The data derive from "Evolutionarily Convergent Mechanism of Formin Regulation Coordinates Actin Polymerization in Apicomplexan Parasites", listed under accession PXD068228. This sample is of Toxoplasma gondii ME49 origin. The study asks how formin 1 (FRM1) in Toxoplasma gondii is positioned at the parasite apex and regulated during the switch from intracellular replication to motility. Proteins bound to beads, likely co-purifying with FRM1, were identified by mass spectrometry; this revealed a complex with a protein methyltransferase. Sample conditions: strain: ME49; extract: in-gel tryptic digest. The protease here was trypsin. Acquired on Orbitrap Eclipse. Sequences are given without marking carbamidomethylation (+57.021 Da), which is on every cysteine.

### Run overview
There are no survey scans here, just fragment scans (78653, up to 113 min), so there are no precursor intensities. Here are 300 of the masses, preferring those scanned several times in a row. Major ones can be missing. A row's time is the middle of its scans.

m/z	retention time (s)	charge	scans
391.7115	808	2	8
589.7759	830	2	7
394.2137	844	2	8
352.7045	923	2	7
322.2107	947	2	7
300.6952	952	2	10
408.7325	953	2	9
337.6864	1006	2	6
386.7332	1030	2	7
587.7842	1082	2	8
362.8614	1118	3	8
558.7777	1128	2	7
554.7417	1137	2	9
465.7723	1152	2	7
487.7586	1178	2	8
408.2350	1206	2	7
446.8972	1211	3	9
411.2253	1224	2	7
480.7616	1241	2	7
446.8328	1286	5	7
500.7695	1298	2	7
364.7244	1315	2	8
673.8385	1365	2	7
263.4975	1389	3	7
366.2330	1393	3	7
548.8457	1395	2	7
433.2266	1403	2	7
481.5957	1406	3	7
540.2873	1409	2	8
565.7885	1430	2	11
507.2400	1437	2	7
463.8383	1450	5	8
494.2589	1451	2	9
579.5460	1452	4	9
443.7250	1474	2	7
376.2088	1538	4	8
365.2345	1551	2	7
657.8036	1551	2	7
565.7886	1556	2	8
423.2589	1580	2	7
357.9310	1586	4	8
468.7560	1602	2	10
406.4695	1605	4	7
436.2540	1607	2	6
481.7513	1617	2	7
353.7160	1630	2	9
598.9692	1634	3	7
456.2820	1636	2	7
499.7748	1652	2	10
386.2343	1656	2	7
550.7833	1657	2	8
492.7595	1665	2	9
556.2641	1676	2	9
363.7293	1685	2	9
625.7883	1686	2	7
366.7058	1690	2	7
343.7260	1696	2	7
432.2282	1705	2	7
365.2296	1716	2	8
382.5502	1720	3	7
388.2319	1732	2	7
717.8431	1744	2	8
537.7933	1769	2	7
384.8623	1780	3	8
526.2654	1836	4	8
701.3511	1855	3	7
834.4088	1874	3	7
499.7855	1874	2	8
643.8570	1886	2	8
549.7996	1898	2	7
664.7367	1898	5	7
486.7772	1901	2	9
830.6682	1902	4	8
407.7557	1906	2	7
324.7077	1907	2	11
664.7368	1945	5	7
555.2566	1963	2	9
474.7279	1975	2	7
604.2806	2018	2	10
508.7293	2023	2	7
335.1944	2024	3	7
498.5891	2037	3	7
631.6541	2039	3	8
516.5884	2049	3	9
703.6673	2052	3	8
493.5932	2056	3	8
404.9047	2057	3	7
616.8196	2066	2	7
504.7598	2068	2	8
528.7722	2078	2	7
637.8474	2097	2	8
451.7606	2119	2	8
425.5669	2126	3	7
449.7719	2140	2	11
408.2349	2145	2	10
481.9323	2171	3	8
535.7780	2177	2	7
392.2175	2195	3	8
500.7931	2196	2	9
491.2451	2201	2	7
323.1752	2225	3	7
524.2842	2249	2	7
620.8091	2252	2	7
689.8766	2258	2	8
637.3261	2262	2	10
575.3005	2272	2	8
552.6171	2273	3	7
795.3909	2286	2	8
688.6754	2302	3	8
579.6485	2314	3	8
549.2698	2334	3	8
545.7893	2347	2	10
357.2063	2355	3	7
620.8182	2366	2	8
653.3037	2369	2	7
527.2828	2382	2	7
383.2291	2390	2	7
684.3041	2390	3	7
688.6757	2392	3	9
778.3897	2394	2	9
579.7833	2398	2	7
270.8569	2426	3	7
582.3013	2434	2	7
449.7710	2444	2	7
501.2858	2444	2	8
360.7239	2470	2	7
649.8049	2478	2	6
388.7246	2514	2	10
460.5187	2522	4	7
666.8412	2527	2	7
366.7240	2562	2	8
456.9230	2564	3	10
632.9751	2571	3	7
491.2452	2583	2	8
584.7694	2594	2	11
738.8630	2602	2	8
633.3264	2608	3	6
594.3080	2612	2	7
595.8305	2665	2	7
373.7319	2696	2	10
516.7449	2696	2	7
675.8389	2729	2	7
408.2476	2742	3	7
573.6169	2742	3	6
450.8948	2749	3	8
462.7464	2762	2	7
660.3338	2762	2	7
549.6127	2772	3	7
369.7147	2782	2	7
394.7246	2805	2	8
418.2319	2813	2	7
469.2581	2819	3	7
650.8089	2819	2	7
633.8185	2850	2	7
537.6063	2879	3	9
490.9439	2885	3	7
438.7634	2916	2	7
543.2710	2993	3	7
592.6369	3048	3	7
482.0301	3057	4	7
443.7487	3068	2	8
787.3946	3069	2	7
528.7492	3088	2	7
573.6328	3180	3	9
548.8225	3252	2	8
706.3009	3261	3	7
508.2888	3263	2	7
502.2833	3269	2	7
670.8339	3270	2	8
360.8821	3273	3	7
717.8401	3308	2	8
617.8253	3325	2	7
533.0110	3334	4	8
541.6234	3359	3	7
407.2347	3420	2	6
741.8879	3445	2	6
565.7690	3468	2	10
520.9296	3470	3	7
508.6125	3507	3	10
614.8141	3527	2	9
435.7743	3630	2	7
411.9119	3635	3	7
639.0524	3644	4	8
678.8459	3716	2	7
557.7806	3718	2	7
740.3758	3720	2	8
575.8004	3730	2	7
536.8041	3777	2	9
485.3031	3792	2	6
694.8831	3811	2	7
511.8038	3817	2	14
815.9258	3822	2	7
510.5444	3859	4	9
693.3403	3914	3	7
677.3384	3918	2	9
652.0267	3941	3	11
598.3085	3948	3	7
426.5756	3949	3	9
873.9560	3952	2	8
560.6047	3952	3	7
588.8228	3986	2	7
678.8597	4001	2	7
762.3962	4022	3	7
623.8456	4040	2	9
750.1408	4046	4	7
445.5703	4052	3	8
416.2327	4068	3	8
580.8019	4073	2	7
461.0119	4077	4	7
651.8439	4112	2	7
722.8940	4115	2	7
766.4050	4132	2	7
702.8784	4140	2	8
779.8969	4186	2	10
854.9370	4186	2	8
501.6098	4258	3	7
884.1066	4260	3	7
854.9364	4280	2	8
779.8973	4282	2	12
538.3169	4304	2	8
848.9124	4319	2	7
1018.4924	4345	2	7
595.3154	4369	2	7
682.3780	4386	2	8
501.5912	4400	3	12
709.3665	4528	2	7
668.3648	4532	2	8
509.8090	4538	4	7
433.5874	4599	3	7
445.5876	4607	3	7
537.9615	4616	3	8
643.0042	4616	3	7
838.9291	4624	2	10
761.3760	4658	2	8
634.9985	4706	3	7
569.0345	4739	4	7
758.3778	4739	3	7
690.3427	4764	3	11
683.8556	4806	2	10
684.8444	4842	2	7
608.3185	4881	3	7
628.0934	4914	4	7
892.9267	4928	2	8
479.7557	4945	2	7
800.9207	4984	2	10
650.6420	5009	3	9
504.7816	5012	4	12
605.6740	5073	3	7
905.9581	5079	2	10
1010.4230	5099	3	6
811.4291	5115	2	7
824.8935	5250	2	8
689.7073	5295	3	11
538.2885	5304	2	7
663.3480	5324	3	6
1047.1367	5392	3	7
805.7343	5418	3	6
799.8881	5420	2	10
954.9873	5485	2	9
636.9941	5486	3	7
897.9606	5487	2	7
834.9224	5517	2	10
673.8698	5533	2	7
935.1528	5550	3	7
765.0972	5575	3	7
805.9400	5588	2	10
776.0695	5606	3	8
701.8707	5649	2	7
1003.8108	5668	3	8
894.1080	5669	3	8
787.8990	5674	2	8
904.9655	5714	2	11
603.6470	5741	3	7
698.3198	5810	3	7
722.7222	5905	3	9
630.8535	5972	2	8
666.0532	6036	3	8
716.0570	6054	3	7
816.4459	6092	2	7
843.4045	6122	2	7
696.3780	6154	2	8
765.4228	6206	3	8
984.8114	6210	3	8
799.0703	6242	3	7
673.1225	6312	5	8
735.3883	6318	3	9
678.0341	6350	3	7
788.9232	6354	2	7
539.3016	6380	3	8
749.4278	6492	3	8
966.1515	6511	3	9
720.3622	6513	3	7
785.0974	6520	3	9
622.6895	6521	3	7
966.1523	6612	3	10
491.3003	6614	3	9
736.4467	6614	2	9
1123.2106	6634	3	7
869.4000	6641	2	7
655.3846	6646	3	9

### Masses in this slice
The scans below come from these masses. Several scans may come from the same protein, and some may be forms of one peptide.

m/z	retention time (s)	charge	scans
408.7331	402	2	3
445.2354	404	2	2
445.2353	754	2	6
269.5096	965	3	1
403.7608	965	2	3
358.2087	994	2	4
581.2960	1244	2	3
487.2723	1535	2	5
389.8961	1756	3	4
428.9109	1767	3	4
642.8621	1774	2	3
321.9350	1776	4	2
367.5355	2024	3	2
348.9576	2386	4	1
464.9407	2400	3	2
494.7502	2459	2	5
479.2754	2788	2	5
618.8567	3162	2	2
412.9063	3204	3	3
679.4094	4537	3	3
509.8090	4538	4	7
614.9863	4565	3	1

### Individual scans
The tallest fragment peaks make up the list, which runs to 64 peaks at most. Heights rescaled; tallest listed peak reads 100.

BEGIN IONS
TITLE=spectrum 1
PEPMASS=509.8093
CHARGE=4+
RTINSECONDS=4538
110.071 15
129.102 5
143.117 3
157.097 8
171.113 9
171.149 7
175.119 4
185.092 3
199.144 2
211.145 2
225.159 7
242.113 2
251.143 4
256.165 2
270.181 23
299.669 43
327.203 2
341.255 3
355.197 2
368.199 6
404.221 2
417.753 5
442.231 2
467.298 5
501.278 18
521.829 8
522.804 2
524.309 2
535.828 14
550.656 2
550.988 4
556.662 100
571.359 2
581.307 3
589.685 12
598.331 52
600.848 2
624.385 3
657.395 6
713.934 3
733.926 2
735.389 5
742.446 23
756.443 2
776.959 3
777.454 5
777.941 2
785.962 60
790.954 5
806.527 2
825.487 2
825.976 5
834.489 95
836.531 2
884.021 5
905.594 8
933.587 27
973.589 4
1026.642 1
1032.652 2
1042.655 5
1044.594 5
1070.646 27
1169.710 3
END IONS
Ion assignments:
- 175.119: y1
- 404.221: y3
- 501.278: y4
- 251.143: y4++
- 598.331: y5
- 299.669: y5++
- 735.389: y6
- 368.199: y6++
- 1044.594: y9
- 522.804: y9++
- 600.848: y10++
- 657.395: y11++
- 713.934: y12++
- 742.446: y13++
- 785.962: y14++
- 524.309: y14+++
- 834.489: y15++
- 556.662: y15+++
- 884.021: y16++
- 589.685: y16+++
- 171.113: b2
- 270.181: b3
- 836.531: b9
- 581.307: y5-NH3
- 733.926: y13-NH3++
- 776.959: y14-H2O++
- 777.454: y14-NH3++
- 825.487: y15-H2O++
- 825.976: y15-NH3++
- 143.117: a2
- 129.102: int(GV-CO)
- 157.097: int(GV)
- 171.149: int(VV-CO)
- 185.092: int(PS)
- 199.144: int(VV)
- 211.145: int(PI)
- 242.113: int(PSG)
- 256.165: int(GVV)
- 355.197: int(PSGL)
- 624.385: int(PSGLLR)
- 110.071: immonium H
Candidates:
  LGVVPSGLLRPIVHPPTQR (confidence 0.99)

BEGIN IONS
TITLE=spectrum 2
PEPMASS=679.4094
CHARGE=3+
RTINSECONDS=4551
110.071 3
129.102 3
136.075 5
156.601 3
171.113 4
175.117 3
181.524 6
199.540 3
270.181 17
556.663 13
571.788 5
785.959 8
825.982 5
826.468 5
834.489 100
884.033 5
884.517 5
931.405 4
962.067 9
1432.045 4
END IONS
The same neutral mass as scan 1, at another charge and at about the same time. The peaks in common include scan 1's b2, b3, y1, y14++, y15++ and y16++.
Ion assignments:
- 175.117: y1
- 785.959: y14++
- 834.489: y15++
- 884.033: y16++
- 962.067: y18++
- 171.113: b2
- 270.181: b3
- 825.982: y15-NH3++
- 110.071: immonium H
Candidates:
  LGVVPSGLLRPIVHPPTQR (confidence 0.90)

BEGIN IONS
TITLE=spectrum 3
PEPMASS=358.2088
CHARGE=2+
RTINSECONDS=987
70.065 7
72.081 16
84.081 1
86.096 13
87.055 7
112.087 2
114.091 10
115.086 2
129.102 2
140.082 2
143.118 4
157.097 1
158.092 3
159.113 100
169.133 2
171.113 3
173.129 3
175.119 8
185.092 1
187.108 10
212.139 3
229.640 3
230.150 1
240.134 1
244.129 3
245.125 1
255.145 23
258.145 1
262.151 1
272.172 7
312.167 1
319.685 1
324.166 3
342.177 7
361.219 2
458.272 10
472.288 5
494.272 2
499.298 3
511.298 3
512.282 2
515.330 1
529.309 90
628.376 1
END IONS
Ion assignments:
- 175.119: y1
- 272.172: y2
- 472.288: y4
- 529.309: y5
- 628.376: y6
- 187.108: b2
- 244.129: b3
- 158.092: y1-NH3
- 255.145: y2-NH3
- 342.177: y3-NH3
- 511.298: y5-H2O
- 512.282: y5-NH3
- 159.113: a2
- 129.102: int(VG-CO)
- 143.118: int(GL-CO)
- 157.097: int(VG)
- 171.113: int(GL)
- 185.092: int(SP)
- 240.134: int(GLS-H2O)
- 258.145: int(GLS)
- 70.065: immonium P
- 72.081: immonium V
- 86.096: immonium L/I
- 112.087: immonium R-NH3
Candidates:
  SVGLSPR (confidence 0.95)

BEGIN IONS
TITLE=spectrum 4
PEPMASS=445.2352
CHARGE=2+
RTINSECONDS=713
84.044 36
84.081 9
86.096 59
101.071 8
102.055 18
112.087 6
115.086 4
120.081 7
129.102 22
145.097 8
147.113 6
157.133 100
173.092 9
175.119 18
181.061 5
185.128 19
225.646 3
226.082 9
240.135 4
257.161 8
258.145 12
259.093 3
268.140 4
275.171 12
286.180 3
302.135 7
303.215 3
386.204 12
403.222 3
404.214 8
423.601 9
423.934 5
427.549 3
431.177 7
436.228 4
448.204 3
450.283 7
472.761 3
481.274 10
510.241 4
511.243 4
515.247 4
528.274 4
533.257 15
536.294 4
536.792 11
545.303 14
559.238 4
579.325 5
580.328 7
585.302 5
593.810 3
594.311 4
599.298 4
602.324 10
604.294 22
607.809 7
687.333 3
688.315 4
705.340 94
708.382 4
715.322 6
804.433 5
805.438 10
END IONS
Ion assignments:
- 147.113: y1
- 275.171: y2
- 404.214: y3
- 533.257: y4
- 604.294: y5
- 705.340: y6
- 185.128: b2
- 286.180: b3
- 129.102: y1-H2O
- 257.161: y2-H2O
- 258.145: y2-NH3
- 386.204: y3-H2O
- 515.247: y4-H2O
- 687.333: y6-H2O
- 688.315: y6-NH3
- 157.133: a2
- 436.228: p-H2O++
- 145.097: int(TA-CO)
- 173.092: int(TA)
- 259.093: int(EE)
- 302.135: int(TAE)
- 431.177: int(TAEE)
- 84.044: immonium E-H2O
- 84.081: immonium K-NH3
- 86.096: immonium L/I
- 101.071: immonium Q
- 102.055: immonium E
Candidates:
  AITAEEQK (confidence 0.99)

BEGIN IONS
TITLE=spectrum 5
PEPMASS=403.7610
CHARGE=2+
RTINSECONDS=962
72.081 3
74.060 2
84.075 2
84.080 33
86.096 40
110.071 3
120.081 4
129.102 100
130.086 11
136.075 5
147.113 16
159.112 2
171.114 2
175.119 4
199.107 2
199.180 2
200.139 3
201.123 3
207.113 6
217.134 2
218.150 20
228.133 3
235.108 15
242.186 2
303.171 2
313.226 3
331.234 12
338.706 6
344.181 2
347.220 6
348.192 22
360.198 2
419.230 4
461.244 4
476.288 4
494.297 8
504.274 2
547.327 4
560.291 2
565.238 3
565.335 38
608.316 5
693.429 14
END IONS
Ion assignments:
- 147.113: y1
- 218.150: y2
- 331.234: y3
- 494.297: y4
- 565.335: y5
- 693.429: y6
- 347.220: y6++
- 242.186: b2
- 313.226: b3
- 476.288: b4
- 129.102: y1-H2O
- 130.086: y1-NH3
- 200.139: y2-H2O
- 201.123: y2-NH3
- 338.706: y6-NH3++
- 207.113: int(AY-CO)
- 235.108: int(AY)
- 348.192: int(AYL)
- 419.230: int(AYLA)
- 84.080: immonium K-NH3
- 86.096: immonium L/I
- 136.075: immonium Y
Candidates:
  LKAYLAK (confidence 0.99)

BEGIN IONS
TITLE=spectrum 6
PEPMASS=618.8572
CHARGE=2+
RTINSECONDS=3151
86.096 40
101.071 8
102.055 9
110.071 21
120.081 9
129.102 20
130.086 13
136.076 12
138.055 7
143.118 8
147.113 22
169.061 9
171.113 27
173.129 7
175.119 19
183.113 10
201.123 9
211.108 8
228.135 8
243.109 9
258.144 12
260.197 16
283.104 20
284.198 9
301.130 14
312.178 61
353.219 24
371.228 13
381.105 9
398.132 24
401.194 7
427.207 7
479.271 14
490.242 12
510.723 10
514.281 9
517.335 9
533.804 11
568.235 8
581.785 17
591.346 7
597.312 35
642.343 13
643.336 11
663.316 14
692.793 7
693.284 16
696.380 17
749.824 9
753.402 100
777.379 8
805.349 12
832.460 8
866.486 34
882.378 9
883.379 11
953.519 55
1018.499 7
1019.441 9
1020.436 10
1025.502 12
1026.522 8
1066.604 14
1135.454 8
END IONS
Ion assignments:
- 175.119: y1
- 312.178: y2
- 427.207: y3
- 597.312: y5
- 696.380: y6
- 753.402: y7
- 866.486: y8
- 953.519: y9
- 1066.604: y10
- 533.804: y10++
- 171.113: b2
- 284.198: b3
- 371.228: b4
- 353.219: b4-H2O
- 143.118: a2
- 173.129: int(LS-CO)
- 183.113: int(LS-H2O)
- 201.123: int(LS)
- 228.135: int(GVA)
- 258.144: int(SIG)
- 86.096: immonium L/I
- 110.071: immonium H
Candidates:
  VALSIGVAVDHR (confidence 0.99)

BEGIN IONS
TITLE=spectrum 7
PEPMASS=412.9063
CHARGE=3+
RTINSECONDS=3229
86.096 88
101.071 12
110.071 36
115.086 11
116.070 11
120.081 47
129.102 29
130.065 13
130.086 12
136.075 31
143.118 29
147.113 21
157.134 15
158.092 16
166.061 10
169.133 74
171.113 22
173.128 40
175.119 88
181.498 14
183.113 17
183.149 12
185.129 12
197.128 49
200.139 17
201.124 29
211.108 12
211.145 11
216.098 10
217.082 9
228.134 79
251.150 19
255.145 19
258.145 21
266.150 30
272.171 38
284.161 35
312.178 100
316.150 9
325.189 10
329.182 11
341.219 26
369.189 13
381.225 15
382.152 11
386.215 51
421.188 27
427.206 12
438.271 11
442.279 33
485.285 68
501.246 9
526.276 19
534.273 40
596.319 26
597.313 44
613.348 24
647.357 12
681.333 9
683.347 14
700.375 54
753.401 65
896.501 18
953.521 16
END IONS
Same neutral mass as scan 6, in a different charge state. Shared peaks include scan 6's b2, y1, y2, y3, y5, y7 and y9.
Ion assignments:
- 175.119: y1
- 312.178: y2
- 427.206: y3
- 526.276: y4
- 597.313: y5
- 753.401: y7
- 953.521: y9
- 171.113: b2
- 158.092: y1-NH3
- 143.118: a2
- 228.134: int(GVA)
- 258.145: int(SIG)
- 341.219: int(IGVA)
- 86.096: immonium L/I
- 110.071: immonium H
Candidates:
  VALSIGVAVDHR (confidence 0.99)

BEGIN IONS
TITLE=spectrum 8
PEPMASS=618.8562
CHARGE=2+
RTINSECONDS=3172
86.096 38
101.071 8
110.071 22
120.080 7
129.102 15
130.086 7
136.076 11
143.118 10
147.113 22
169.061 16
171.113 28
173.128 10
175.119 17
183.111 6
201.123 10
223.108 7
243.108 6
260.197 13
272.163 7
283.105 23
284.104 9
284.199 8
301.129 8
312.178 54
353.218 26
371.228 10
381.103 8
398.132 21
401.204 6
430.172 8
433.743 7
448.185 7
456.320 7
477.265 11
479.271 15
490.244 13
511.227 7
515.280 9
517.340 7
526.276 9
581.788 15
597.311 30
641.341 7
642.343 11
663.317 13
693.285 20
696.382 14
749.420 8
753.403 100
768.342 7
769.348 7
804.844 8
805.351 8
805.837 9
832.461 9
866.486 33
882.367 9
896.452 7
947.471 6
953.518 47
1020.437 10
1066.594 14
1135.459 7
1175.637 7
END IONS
Same neutral mass as scan 7, in a different charge state. The peaks in common include that scan's b2, y1, y2, y4, y5, y7 and y9.
Ion assignments:
- 175.119: y1
- 312.178: y2
- 526.276: y4
- 597.311: y5
- 696.382: y6
- 753.403: y7
- 866.486: y8
- 433.743: y8++
- 953.518: y9
- 477.265: y9++
- 1066.594: y10
- 171.113: b2
- 284.199: b3
- 371.228: b4
- 353.218: b4-H2O
- 143.118: a2
- 173.128: int(LS-CO)
- 183.111: int(LS-H2O)
- 201.123: int(LS)
- 272.163: int(ALS)
- 86.096: immonium L/I
- 110.071: immonium H
Candidates:
  VALSIGVAVDHR (confidence 0.99)

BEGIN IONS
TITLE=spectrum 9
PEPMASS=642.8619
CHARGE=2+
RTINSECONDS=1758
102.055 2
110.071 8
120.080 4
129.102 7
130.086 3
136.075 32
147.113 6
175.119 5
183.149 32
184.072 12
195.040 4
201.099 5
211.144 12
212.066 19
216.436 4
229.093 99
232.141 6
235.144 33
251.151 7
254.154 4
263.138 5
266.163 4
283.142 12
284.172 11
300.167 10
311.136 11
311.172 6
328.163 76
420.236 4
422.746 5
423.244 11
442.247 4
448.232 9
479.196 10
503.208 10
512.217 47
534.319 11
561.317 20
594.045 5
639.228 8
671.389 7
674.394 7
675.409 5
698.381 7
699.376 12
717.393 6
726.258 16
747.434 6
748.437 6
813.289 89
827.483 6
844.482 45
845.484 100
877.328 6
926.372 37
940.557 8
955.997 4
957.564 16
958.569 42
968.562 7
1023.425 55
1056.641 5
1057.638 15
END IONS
Ion assignments:
- 147.113: y1
- 284.172: y2
- 534.319: y4
- 747.434: y6
- 844.482: y7
- 422.746: y7++
- 957.564: y8
- 1056.641: y9
- 229.093: b2
- 328.163: b3
- 129.102: y1-H2O
- 130.086: y1-NH3
- 266.163: y2-H2O
- 212.066: b2-NH3
- 311.136: b3-NH3
- 201.099: a2
- 300.167: a3
- 311.172: int(PNV)
- 448.232: int(PNVH)
- 561.317: int(PNVHL)
- 110.071: immonium H
Candidates:
  NNVLPNVHLHK (confidence 0.99)

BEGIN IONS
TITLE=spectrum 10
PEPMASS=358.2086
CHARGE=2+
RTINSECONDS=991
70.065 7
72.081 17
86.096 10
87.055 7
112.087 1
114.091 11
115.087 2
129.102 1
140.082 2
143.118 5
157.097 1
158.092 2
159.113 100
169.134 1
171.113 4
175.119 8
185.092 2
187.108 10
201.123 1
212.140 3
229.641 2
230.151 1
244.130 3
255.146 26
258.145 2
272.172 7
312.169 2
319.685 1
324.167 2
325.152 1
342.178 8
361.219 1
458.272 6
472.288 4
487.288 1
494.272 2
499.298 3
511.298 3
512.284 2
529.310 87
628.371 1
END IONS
The same precursor as scan 3 and at about the same time. The peaks in common include that scan's b2, b3, y1, y2, y4 and y5.
Ion assignments:
- 175.119: y1
- 272.172: y2
- 472.288: y4
- 529.310: y5
- 187.108: b2
- 244.130: b3
- 158.092: y1-NH3
- 255.146: y2-NH3
- 342.178: y3-NH3
- 511.298: y5-H2O
- 512.284: y5-NH3
- 159.113: a2
- 129.102: int(VG-CO)
- 143.118: int(GL-CO)
- 157.097: int(VG)
- 171.113: int(GL)
- 185.092: int(SP)
- 201.123: int(LS)
- 258.145: int(GLS)
- 70.065: immonium P
- 72.081: immonium V
- 86.096: immonium L/I
- 112.087: immonium R-NH3
Candidates:
  SVGLSPR (confidence 0.99)

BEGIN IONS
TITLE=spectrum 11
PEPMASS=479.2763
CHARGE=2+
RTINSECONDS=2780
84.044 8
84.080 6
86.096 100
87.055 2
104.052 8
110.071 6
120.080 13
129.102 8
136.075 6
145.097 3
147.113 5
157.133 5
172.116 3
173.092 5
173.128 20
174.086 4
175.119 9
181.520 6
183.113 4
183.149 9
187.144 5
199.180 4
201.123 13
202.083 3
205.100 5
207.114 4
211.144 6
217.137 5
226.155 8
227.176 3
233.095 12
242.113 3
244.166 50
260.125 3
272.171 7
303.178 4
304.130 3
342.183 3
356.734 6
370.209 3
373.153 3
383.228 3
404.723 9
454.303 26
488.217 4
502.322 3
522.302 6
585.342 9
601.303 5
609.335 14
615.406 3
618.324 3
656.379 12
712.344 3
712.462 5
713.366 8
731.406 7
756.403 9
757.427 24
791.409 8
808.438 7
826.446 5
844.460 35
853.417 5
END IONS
Ion assignments:
- 147.113: y1
- 244.166: y2
- 454.303: y4
- 585.342: y5
- 656.379: y6
- 757.427: y7
- 844.460: y8
- 201.123: b2
- 601.303: b6
- 129.102: y1-H2O
- 226.155: y2-H2O
- 370.209: y7-H2O++
- 826.446: y8-H2O
- 183.113: b2-H2O
- 173.128: a2
- 145.097: int(TA-CO)
- 173.092: int(TA)
- 183.149: int(PI-CO)
- 211.144: int(PI)
- 242.113: int(STA-H2O)
- 260.125: int(STA)
- 304.130: int(TAM)
- 342.183: int(MPI)
- 84.080: immonium K-NH3
- 86.096: immonium L/I
- 104.052: immonium M
Candidates:
  ISTAMPIPK (confidence 0.99)

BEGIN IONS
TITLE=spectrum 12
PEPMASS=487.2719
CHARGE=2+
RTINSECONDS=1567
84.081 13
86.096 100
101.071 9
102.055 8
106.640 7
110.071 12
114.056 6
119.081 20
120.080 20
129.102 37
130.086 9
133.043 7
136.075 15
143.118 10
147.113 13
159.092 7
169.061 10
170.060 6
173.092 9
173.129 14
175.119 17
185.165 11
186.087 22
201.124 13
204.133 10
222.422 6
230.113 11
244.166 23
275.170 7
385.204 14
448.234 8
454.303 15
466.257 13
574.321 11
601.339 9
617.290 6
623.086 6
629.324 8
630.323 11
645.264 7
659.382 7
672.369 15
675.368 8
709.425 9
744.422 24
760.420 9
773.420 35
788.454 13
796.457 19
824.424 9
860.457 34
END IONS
Relative to scan 11, this peptide measures about 15.99 Da heavier. Shared peaks include that scan's b2, y1, y2 and y4. Moved by the same mass: that scan's y5 to 601.339, y6 to 672.369, y7 to 773.420, y8 to 860.457.
Ion assignments:
- 147.113: y1
- 244.166: y2
- 454.303: y4
- 601.339: y5
- 672.369: y6
- 773.420: y7
- 860.457: y8
- 201.124: b2
- 129.102: y1-H2O
- 130.086: y1-NH3
- 709.425: y7-CH4SO
- 796.457: y8-CH4SO
- 173.129: a2
- 84.081: immonium K-NH3
- 86.096: immonium L/I
Candidates:
  ISTAM[Oxidation]PIPK (confidence 0.99)

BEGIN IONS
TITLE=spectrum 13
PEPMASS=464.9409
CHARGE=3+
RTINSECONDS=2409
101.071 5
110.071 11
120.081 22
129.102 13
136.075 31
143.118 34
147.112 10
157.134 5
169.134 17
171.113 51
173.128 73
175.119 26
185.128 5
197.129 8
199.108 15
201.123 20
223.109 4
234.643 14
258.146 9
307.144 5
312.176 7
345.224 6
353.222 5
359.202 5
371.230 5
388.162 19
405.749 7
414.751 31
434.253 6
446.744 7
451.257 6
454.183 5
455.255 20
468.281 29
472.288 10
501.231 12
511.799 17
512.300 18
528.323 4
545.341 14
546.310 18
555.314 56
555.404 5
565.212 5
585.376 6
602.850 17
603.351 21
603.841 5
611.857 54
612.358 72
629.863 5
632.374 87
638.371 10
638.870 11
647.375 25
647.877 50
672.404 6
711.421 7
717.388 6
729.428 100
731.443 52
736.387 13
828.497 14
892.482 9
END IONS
Relative to scan 6, the neutral mass is about 156.10 Da heavier. Recurring here: that scan's b2, b4 and y1. Moved by the same mass, divided by the ion's charge: that scan's y2 to 468.281 (y3 here), y10++ to 611.857 (y11++ here).
Ion assignments:
- 175.119: y1
- 468.281: y3
- 234.643: y3++
- 455.255: y8++
- 511.799: y9++
- 555.314: y10++
- 611.857: y11++
- 647.375: y12++
- 171.113: b2
- 371.230: b4
- 451.257: y3-NH3
- 736.387: y6-NH3
- 892.482: y8-NH3
- 446.744: y8-NH3++
- 546.310: y10-H2O++
- 602.850: y11-H2O++
- 638.371: y12-H2O++
- 353.222: b4-H2O
- 143.118: a2
- 110.071: immonium H
- 512.300: y9++ iso1
- 603.351: y11-H2O++ iso1
- 612.358: y11++ iso1
- 638.870: y12-H2O++ iso1
Candidates:
  VALSIGVAVDHRR (confidence 0.99)
Likely also present: TVGSLLSPR (2+), giving b2 201.123, b3 258.146, y3 359.202, y4 472.288, y5 585.376, y6 672.404, y7 729.428, y8 828.497

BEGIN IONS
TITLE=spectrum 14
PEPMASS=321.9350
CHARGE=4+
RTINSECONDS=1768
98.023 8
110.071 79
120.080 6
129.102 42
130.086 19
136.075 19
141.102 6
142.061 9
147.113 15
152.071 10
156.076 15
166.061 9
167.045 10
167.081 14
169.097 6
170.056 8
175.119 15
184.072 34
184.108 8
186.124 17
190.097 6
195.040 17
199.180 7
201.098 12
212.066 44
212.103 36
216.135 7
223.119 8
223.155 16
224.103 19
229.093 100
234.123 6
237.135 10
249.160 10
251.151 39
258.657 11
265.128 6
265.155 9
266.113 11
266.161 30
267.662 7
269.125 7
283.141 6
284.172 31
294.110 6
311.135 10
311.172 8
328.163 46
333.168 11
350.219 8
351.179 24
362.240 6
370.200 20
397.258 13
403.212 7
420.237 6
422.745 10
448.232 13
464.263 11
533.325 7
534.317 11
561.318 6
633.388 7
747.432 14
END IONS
Same neutral mass as scan 9, at another charge and at about the same time. Shared peaks include scan 9's b2, b3, y1, y2, y4, y6 and y7++.
Ion assignments:
- 147.113: y1
- 284.172: y2
- 397.258: y3
- 534.317: y4
- 267.662: y4++
- 633.388: y5
- 747.432: y6
- 422.745: y7++
- 229.093: b2
- 328.163: b3
- 129.102: y1-H2O
- 130.086: y1-NH3
- 266.161: y2-H2O
- 212.066: b2-NH3
- 311.135: b3-NH3
- 201.098: a2
- 311.172: int(PNV)
- 350.219: int(VHL)
- 351.179: int(NVH)
- 448.232: int(PNVH)
- 464.263: int(NVHL)
- 561.318: int(PNVHL)
- 110.071: immonium H
Candidates:
  NNVLPNVHLHK (confidence 0.99)

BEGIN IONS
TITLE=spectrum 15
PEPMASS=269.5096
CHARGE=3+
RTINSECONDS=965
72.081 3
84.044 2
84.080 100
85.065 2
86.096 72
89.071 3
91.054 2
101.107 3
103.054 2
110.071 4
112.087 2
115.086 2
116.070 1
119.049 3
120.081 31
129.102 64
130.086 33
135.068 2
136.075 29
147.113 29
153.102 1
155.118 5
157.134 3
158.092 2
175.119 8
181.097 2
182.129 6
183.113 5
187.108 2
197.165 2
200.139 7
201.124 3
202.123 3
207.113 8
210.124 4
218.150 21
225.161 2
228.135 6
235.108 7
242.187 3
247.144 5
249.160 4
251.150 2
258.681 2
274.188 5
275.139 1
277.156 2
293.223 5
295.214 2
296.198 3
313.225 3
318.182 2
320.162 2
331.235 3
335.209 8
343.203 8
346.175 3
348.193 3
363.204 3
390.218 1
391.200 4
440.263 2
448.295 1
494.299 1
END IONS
Same neutral mass as scan 5, at another charge and at about the same time. Shared peaks include that scan's b2, b3, y1, y2, y3 and y4.
Ion assignments:
- 147.113: y1
- 218.150: y2
- 331.235: y3
- 494.299: y4
- 242.187: b2
- 313.225: b3
- 129.102: y1-H2O
- 130.086: y1-NH3
- 200.139: y2-H2O
- 201.124: y2-NH3
- 225.161: b2-NH3
- 295.214: b3-H2O
- 296.198: b3-NH3
- 348.193: int(AYL)
- 363.204: int(KAY)
- 84.080: immonium K-NH3
- 86.096: immonium L/I
- 101.107: immonium K
- 136.075: immonium Y
Candidates:
  LKAYLAK (confidence 0.98)

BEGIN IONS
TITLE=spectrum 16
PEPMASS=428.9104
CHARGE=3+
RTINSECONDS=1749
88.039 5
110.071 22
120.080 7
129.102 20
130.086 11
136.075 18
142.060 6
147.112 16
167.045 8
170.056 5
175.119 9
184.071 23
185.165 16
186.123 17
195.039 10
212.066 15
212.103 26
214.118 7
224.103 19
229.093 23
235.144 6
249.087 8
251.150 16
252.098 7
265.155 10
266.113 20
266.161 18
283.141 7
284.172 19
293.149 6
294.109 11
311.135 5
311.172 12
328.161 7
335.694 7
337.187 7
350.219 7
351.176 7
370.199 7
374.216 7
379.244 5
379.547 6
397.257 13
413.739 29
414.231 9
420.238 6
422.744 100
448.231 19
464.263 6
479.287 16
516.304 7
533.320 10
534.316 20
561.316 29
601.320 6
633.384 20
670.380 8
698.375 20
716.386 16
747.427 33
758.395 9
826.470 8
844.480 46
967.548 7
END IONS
Same neutral mass as scan 9, at another charge and at about the same time. The peaks in common include scan 9's b2, b3, y1, y2, y4, y6, y7 and y7++.
Ion assignments:
- 147.112: y1
- 284.172: y2
- 397.257: y3
- 534.316: y4
- 633.384: y5
- 747.427: y6
- 374.216: y6++
- 844.480: y7
- 422.744: y7++
- 479.287: y8++
- 229.093: b2
- 328.161: b3
- 129.102: y1-H2O
- 130.086: y1-NH3
- 266.161: y2-H2O
- 379.244: y3-H2O
- 516.304: y4-H2O
- 414.231: y7-NH3++
- 212.066: b2-NH3
- 311.135: b3-NH3
- 186.123: int(NV-CO)
- 212.103: int(PN)
- 214.118: int(NV)
- 251.150: int(HL)
- 311.172: int(PNV)
- 350.219: int(VHL)
- 351.176: int(NVH)
- 448.231: int(PNVH)
- 464.263: int(NVHL)
- 561.316: int(PNVHL)
- 698.375: int(PNVHLH)
- 110.071: immonium H
Candidates:
  NNVLPNVHLHK (confidence 0.99)

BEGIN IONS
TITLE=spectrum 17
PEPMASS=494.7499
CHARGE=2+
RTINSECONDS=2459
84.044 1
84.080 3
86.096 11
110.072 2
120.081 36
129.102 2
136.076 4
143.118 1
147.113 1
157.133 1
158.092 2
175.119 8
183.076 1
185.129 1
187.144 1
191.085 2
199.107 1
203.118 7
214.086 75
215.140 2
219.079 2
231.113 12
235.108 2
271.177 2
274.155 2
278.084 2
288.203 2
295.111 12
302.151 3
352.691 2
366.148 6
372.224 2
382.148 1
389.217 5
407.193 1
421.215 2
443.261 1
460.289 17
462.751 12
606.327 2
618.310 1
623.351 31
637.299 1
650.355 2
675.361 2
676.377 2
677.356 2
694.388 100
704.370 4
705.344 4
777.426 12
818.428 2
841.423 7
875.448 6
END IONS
Ion assignments:
- 175.119: y1
- 288.203: y2
- 460.289: y4
- 623.351: y5
- 694.388: y6
- 841.423: y7
- 421.215: y7++
- 295.111: b2
- 366.148: b3
- 158.092: y1-NH3
- 271.177: y2-NH3
- 372.224: y3-NH3
- 443.261: y4-NH3
- 606.327: y5-NH3
- 676.377: y6-H2O
- 677.356: y6-NH3
- 777.426: y7-CH4SO
- 389.217: y7-CH4SO++
- 231.113: b2-CH4SO
- 302.151: b3-CH4SO
- 637.299: b6-CH4SO
- 462.751: p-CH4SO++
- 187.144: int(TL-CO)
- 191.085: int(M[Oxidation]A-CO)
- 215.140: int(TL)
- 219.079: int(M[Oxidation]A)
- 235.108: int(AY)
- 407.193: int(AYAT)
- 86.096: immonium L/I
- 120.081: immonium F
- 136.076: immonium Y
Candidates:
  FM[Oxidation]AYATLR (confidence 0.99)

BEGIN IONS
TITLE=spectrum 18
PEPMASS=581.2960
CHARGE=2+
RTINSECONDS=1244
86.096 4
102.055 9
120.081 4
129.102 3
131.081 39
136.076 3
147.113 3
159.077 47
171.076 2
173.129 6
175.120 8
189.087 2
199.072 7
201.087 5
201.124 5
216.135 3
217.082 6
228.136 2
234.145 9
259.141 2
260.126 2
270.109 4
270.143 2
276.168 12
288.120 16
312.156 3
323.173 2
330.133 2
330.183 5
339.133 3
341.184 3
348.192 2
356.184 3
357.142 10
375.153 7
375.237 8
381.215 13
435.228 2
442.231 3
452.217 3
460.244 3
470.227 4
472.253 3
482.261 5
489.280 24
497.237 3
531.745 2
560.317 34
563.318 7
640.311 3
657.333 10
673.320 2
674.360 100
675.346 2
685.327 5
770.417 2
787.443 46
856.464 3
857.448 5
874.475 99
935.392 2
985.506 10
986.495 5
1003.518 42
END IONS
Ion assignments:
- 175.120: y1
- 276.168: y2
- 375.237: y3
- 489.280: y4
- 560.317: y5
- 674.360: y6
- 787.443: y7
- 874.475: y8
- 1003.518: y9
- 159.077: b2
- 288.120: b3
- 375.153: b4
- 673.320: b7
- 259.141: y2-NH3
- 472.253: y4-NH3
- 657.333: y6-NH3
- 770.417: y7-NH3
- 856.464: y8-H2O
- 857.448: y8-NH3
- 985.506: y9-H2O
- 986.495: y9-NH3
- 270.109: b3-H2O
- 357.142: b4-H2O
- 470.227: b5-H2O
- 131.081: a2
- 260.126: a3
- 173.129: int(SL-CO)
- 189.087: int(ES-CO)
- 199.072: int(ES-H2O)
- 201.087: int(AE)
- 201.124: int(SL)
- 217.082: int(ES)
- 228.136: int(LN)
- 86.096: immonium L/I
- 102.055: immonium E
Candidates:
  SAESLNANVTR (confidence 0.99)

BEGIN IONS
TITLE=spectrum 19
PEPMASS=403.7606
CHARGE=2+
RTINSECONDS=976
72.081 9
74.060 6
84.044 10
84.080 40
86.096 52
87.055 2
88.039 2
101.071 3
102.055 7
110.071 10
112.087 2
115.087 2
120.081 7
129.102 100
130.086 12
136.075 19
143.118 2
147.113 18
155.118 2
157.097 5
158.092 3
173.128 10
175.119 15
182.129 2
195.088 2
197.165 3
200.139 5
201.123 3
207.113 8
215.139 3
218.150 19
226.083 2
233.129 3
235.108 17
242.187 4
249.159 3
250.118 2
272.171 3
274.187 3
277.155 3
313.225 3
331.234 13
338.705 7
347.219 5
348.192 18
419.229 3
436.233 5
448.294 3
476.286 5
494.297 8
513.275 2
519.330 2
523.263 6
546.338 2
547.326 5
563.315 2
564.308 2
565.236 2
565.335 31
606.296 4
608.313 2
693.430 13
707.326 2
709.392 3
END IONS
The same neutral mass as scan 15, in a different charge state and at about the same time. The peaks in common include scan 15's b2, b3, y1, y2, y3 and y4.
Ion assignments:
- 147.113: y1
- 218.150: y2
- 331.234: y3
- 494.297: y4
- 565.335: y5
- 693.430: y6
- 347.219: y6++
- 242.187: b2
- 313.225: b3
- 476.286: b4
- 129.102: y1-H2O
- 130.086: y1-NH3
- 200.139: y2-H2O
- 201.123: y2-NH3
- 338.705: y6-NH3++
- 448.294: a4
- 348.192: int(AYL)
- 419.229: int(AYLA)
- 84.080: immonium K-NH3
- 86.096: immonium L/I
- 136.075: immonium Y
Candidates:
  LKAYLAK (confidence 0.99)

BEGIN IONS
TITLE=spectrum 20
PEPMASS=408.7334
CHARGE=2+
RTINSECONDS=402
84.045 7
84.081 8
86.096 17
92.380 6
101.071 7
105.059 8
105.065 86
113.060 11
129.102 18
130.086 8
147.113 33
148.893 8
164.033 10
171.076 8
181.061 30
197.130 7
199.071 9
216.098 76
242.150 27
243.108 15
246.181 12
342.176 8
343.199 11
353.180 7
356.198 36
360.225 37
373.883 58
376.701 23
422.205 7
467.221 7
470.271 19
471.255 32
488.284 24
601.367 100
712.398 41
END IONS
Ion assignments:
- 147.113: y1
- 246.181: y2
- 360.225: y3
- 488.284: y4
- 601.367: y5
- 216.098: b2
- 129.102: y1-H2O
- 130.086: y1-NH3
- 343.199: y3-NH3
- 470.271: y4-H2O
- 471.255: y4-NH3
- 712.398: y6-NH3
- 199.071: b2-NH3
- 242.150: int(QI)
- 243.108: int(QN)
- 342.176: int(QNV)
- 84.045: immonium Q-NH3
- 84.081: immonium K-NH3
- 86.096: immonium L/I
- 101.071: immonium Q
Candidates:
  SQIQNVK (confidence 0.99)

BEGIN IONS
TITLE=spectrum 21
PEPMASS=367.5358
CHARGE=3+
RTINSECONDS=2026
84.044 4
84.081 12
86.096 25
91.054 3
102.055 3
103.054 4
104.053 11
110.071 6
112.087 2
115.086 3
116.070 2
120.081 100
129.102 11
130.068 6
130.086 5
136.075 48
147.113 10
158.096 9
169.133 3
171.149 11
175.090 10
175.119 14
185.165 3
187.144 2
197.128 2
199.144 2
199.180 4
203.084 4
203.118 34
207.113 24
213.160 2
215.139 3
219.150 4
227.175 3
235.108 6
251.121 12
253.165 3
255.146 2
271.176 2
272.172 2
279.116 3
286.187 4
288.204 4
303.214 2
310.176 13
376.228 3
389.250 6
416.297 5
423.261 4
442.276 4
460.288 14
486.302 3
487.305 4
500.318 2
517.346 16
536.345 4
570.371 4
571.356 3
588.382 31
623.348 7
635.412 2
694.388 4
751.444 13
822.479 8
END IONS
Ion assignments:
- 147.113: y1
- 303.214: y2
- 416.297: y3
- 517.346: y4
- 588.382: y5
- 751.444: y6
- 376.228: y6++
- 822.479: y7
- 279.116: b2
- 129.102: y1-H2O
- 130.086: y1-NH3
- 286.187: y2-NH3
- 500.318: y4-NH3
- 570.371: y5-H2O
- 571.356: y5-NH3
- 251.121: a2
- 175.090: int(MA-CO)
- 187.144: int(TL-CO)
- 197.128: int(TL-H2O)
- 203.084: int(MA)
- 207.113: int(AY-CO)
- 215.139: int(TL)
- 235.108: int(AY)
- 442.276: int(ATLR)
- 84.081: immonium K-NH3
- 86.096: immonium L/I
- 104.053: immonium M
- 112.087: immonium R-NH3
- 120.081: immonium F
- 136.075: immonium Y
Candidates:
  FMAYATLRK (confidence 0.99)

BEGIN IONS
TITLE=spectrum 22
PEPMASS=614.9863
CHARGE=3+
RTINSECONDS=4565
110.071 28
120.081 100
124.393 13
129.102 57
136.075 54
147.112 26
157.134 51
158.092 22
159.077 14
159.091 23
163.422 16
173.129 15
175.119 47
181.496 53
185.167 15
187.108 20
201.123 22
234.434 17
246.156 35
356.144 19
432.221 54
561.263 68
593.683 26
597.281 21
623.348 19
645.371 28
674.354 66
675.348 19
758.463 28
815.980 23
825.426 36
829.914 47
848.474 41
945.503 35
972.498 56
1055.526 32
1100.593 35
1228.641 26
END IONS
Ion assignments:
- 175.119: y1
- 623.348: y5
- 825.426: y7
- 972.498: y8
- 1100.593: y9
- 1228.641: y10
- 829.914: y14++
- 158.092: y1-NH3
- 157.134: a2
- 120.081: immonium F
- 136.075: immonium Y
Candidates:
  AITAEEQKFMAYATLR (confidence 0.90)

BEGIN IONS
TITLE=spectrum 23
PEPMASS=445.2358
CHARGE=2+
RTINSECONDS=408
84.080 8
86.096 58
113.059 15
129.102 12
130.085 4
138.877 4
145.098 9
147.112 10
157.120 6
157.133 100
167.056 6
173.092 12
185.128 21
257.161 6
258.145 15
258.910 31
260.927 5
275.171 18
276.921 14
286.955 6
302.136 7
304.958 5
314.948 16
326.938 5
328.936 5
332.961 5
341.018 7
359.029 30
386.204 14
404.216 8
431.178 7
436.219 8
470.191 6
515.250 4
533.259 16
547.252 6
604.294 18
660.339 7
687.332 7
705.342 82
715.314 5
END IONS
The same precursor as scan 4, but 5 min earlier. The peaks in common include scan 4's b2, y1, y2, y3, y4, y5 and y6.
Ion assignments:
- 147.112: y1
- 275.171: y2
- 404.216: y3
- 533.259: y4
- 604.294: y5
- 705.342: y6
- 185.128: b2
- 129.102: y1-H2O
- 130.085: y1-NH3
- 257.161: y2-H2O
- 258.145: y2-NH3
- 386.204: y3-H2O
- 515.250: y4-H2O
- 687.332: y6-H2O
- 157.133: a2
- 145.098: int(TA-CO)
- 173.092: int(TA)
- 302.136: int(TAE)
- 431.178: int(TAEE)
- 84.080: immonium K-NH3
- 86.096: immonium L/I
Candidates:
  AITAEEQK (confidence 0.99)

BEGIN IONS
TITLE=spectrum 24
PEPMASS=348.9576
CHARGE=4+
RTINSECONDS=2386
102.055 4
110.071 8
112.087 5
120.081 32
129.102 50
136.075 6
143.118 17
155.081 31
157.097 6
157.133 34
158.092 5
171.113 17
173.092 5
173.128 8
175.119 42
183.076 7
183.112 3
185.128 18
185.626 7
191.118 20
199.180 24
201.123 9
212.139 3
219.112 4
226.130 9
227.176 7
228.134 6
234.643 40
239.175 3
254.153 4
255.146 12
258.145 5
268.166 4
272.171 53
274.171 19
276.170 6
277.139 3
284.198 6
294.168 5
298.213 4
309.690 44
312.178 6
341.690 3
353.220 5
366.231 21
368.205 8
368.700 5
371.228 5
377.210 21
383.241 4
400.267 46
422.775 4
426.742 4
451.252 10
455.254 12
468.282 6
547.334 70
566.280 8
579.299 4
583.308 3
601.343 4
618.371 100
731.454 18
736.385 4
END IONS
The same neutral mass as scan 13, at another charge and at about the same time. Recurring here: scan 13's b2, b4, y1, y3, y3++ and y8++.
Ion assignments:
- 175.119: y1
- 468.282: y3
- 234.643: y3++
- 583.308: y4
- 341.690: y5++
- 377.210: y6++
- 426.742: y7++
- 455.254: y8++
- 171.113: b2
- 284.198: b3
- 371.228: b4
- 158.092: y1-NH3
- 451.252: y3-NH3
- 226.130: y3-NH3++
- 566.280: y4-NH3
- 736.385: y6-NH3
- 368.205: y6-H2O++
- 368.700: y6-NH3++
- 353.220: b4-H2O
- 601.343: b12-NH3++
- 143.118: a2
- 228.134: int(GVA)
- 258.145: int(SIG)
- 110.071: immonium H
- 112.087: immonium R-NH3
Candidates:
  VALSIGVAVDHRR (confidence 0.99)

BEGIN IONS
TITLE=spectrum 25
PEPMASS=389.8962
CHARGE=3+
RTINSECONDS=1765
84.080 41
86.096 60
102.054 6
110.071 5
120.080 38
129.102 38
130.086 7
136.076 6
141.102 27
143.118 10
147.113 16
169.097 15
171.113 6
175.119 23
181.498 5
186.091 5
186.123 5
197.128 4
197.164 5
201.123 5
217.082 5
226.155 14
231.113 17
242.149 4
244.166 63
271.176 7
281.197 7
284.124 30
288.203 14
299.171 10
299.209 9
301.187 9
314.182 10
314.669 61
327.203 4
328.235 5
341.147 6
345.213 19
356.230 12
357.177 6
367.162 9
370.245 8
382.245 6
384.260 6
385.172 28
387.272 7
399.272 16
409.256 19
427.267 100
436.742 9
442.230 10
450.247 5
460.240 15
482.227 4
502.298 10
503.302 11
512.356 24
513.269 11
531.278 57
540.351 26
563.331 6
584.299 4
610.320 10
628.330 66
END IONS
Ion assignments:
- 147.113: y1
- 244.166: y2
- 345.213: y3
- 460.240: y4
- 531.278: y5
- 628.330: y6
- 314.669: y6++
- 186.123: b2
- 299.209: b3
- 370.245: b4
- 427.267: b5
- 540.351: b6
- 129.102: y1-H2O
- 130.086: y1-NH3
- 226.155: y2-H2O
- 327.203: y3-H2O
- 442.230: y4-H2O
- 513.269: y5-H2O
- 610.320: y6-H2O
- 169.097: b2-NH3
- 281.197: b3-H2O
- 141.102: b3-H2O++
- 409.256: b5-H2O
- 399.272: a5
- 512.356: a6
- 143.118: int(GL-CO)
- 171.113: int(GL)
- 217.082: int(DT)
- 242.149: int(GLA)
- 284.124: int(PAD)
- 299.171: int(GLAG)
- 385.172: int(PADT)
- 482.227: int(PADTP)
- 84.080: immonium K-NH3
- 86.096: immonium L/I
Candidates:
  KGLAGIPADTPK (confidence 0.99)

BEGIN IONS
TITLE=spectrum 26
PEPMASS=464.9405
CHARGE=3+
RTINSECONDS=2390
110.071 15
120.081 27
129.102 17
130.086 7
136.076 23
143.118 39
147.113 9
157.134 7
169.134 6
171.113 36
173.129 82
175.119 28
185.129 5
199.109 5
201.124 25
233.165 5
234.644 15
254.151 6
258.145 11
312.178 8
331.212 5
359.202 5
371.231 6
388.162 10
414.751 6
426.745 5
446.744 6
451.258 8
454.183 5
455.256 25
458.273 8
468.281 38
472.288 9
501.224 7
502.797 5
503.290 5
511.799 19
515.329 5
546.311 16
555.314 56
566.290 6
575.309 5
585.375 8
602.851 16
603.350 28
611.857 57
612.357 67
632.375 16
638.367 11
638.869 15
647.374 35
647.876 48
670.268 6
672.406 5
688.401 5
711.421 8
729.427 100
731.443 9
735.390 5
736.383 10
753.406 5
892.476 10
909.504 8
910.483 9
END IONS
Same precursor as scan 13 and at about the same time. Shared peaks include that scan's y1, y3, y3++, y8++, y9++, y10++, y11++ and y12++.
Ion assignments:
- 175.119: y1
- 468.281: y3
- 234.644: y3++
- 426.745: y7++
- 909.504: y8
- 455.256: y8++
- 511.799: y9++
- 555.314: y10++
- 611.857: y11++
- 647.374: y12++
- 171.113: b2
- 371.231: b4
- 451.258: y3-NH3
- 736.383: y6-NH3
- 892.476: y8-NH3
- 446.744: y8-NH3++
- 502.797: y9-H2O++
- 546.311: y10-H2O++
- 602.851: y11-H2O++
- 638.367: y12-H2O++
- 143.118: a2
- 157.134: int(AL-CO)
- 185.129: int(AL)
- 110.071: immonium H
- 612.357: y11++ iso1
- 638.869: y12-H2O++ iso1
- 647.876: y12++ iso1
Candidates:
  VALSIGVAVDHRR (confidence 0.99)
Likely also present: TVGSLLSPR (2+), giving b2 201.124, b3 258.145, y3 359.202, y4 472.288, y5 585.375, y6 672.406, y7 729.427

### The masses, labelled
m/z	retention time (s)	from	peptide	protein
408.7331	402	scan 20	SQIQNVK	RPL13
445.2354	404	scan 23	AITAEEQK	RPL13
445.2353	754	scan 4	AITAEEQK	RPL13
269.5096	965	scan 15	LKAYLAK	RPL13
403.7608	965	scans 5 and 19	LKAYLAK	RPL13
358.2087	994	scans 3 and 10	SVGLSPR	RPL13
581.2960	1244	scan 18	SAESLNANVTR	RPL13
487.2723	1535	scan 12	ISTAM[Oxidation]PIPK	RPL13
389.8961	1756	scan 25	KGLAGIPADTPK	RPL13
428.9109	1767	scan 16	NNVLPNVHLHK	RPL13
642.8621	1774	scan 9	NNVLPNVHLHK	RPL13
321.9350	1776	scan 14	NNVLPNVHLHK	RPL13
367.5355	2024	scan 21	FMAYATLRK	RPL13
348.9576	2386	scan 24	VALSIGVAVDHRR	RPL13
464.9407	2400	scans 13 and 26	VALSIGVAVDHRR	RPL13
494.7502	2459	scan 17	FM[Oxidation]AYATLR	RPL13
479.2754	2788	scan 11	ISTAMPIPK	RPL13
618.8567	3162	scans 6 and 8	VALSIGVAVDHR	RPL13
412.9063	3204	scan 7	VALSIGVAVDHR	RPL13
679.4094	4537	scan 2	LGVVPSGLLRPIVHPPTQR	RPL13
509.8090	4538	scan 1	LGVVPSGLLRPIVHPPTQR	RPL13
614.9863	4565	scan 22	AITAEEQKFMAYATLR	RPL13

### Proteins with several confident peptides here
- Scans 1, 2, 3, 4, 5, 6, 7, 8, 9, 10, 11, 12, 13, 14, 15, 16, 17, 18, 19, 20, 21, 22, 23, 24, 25 and 26: 14 peptides of 60S ribosomal protein L13 (RPL13, A0A125YII1). These scans cover residues 148-158, 188-206, 224-243, 247-264, 276-294, 298-306 and 315-331 of its 355 residues.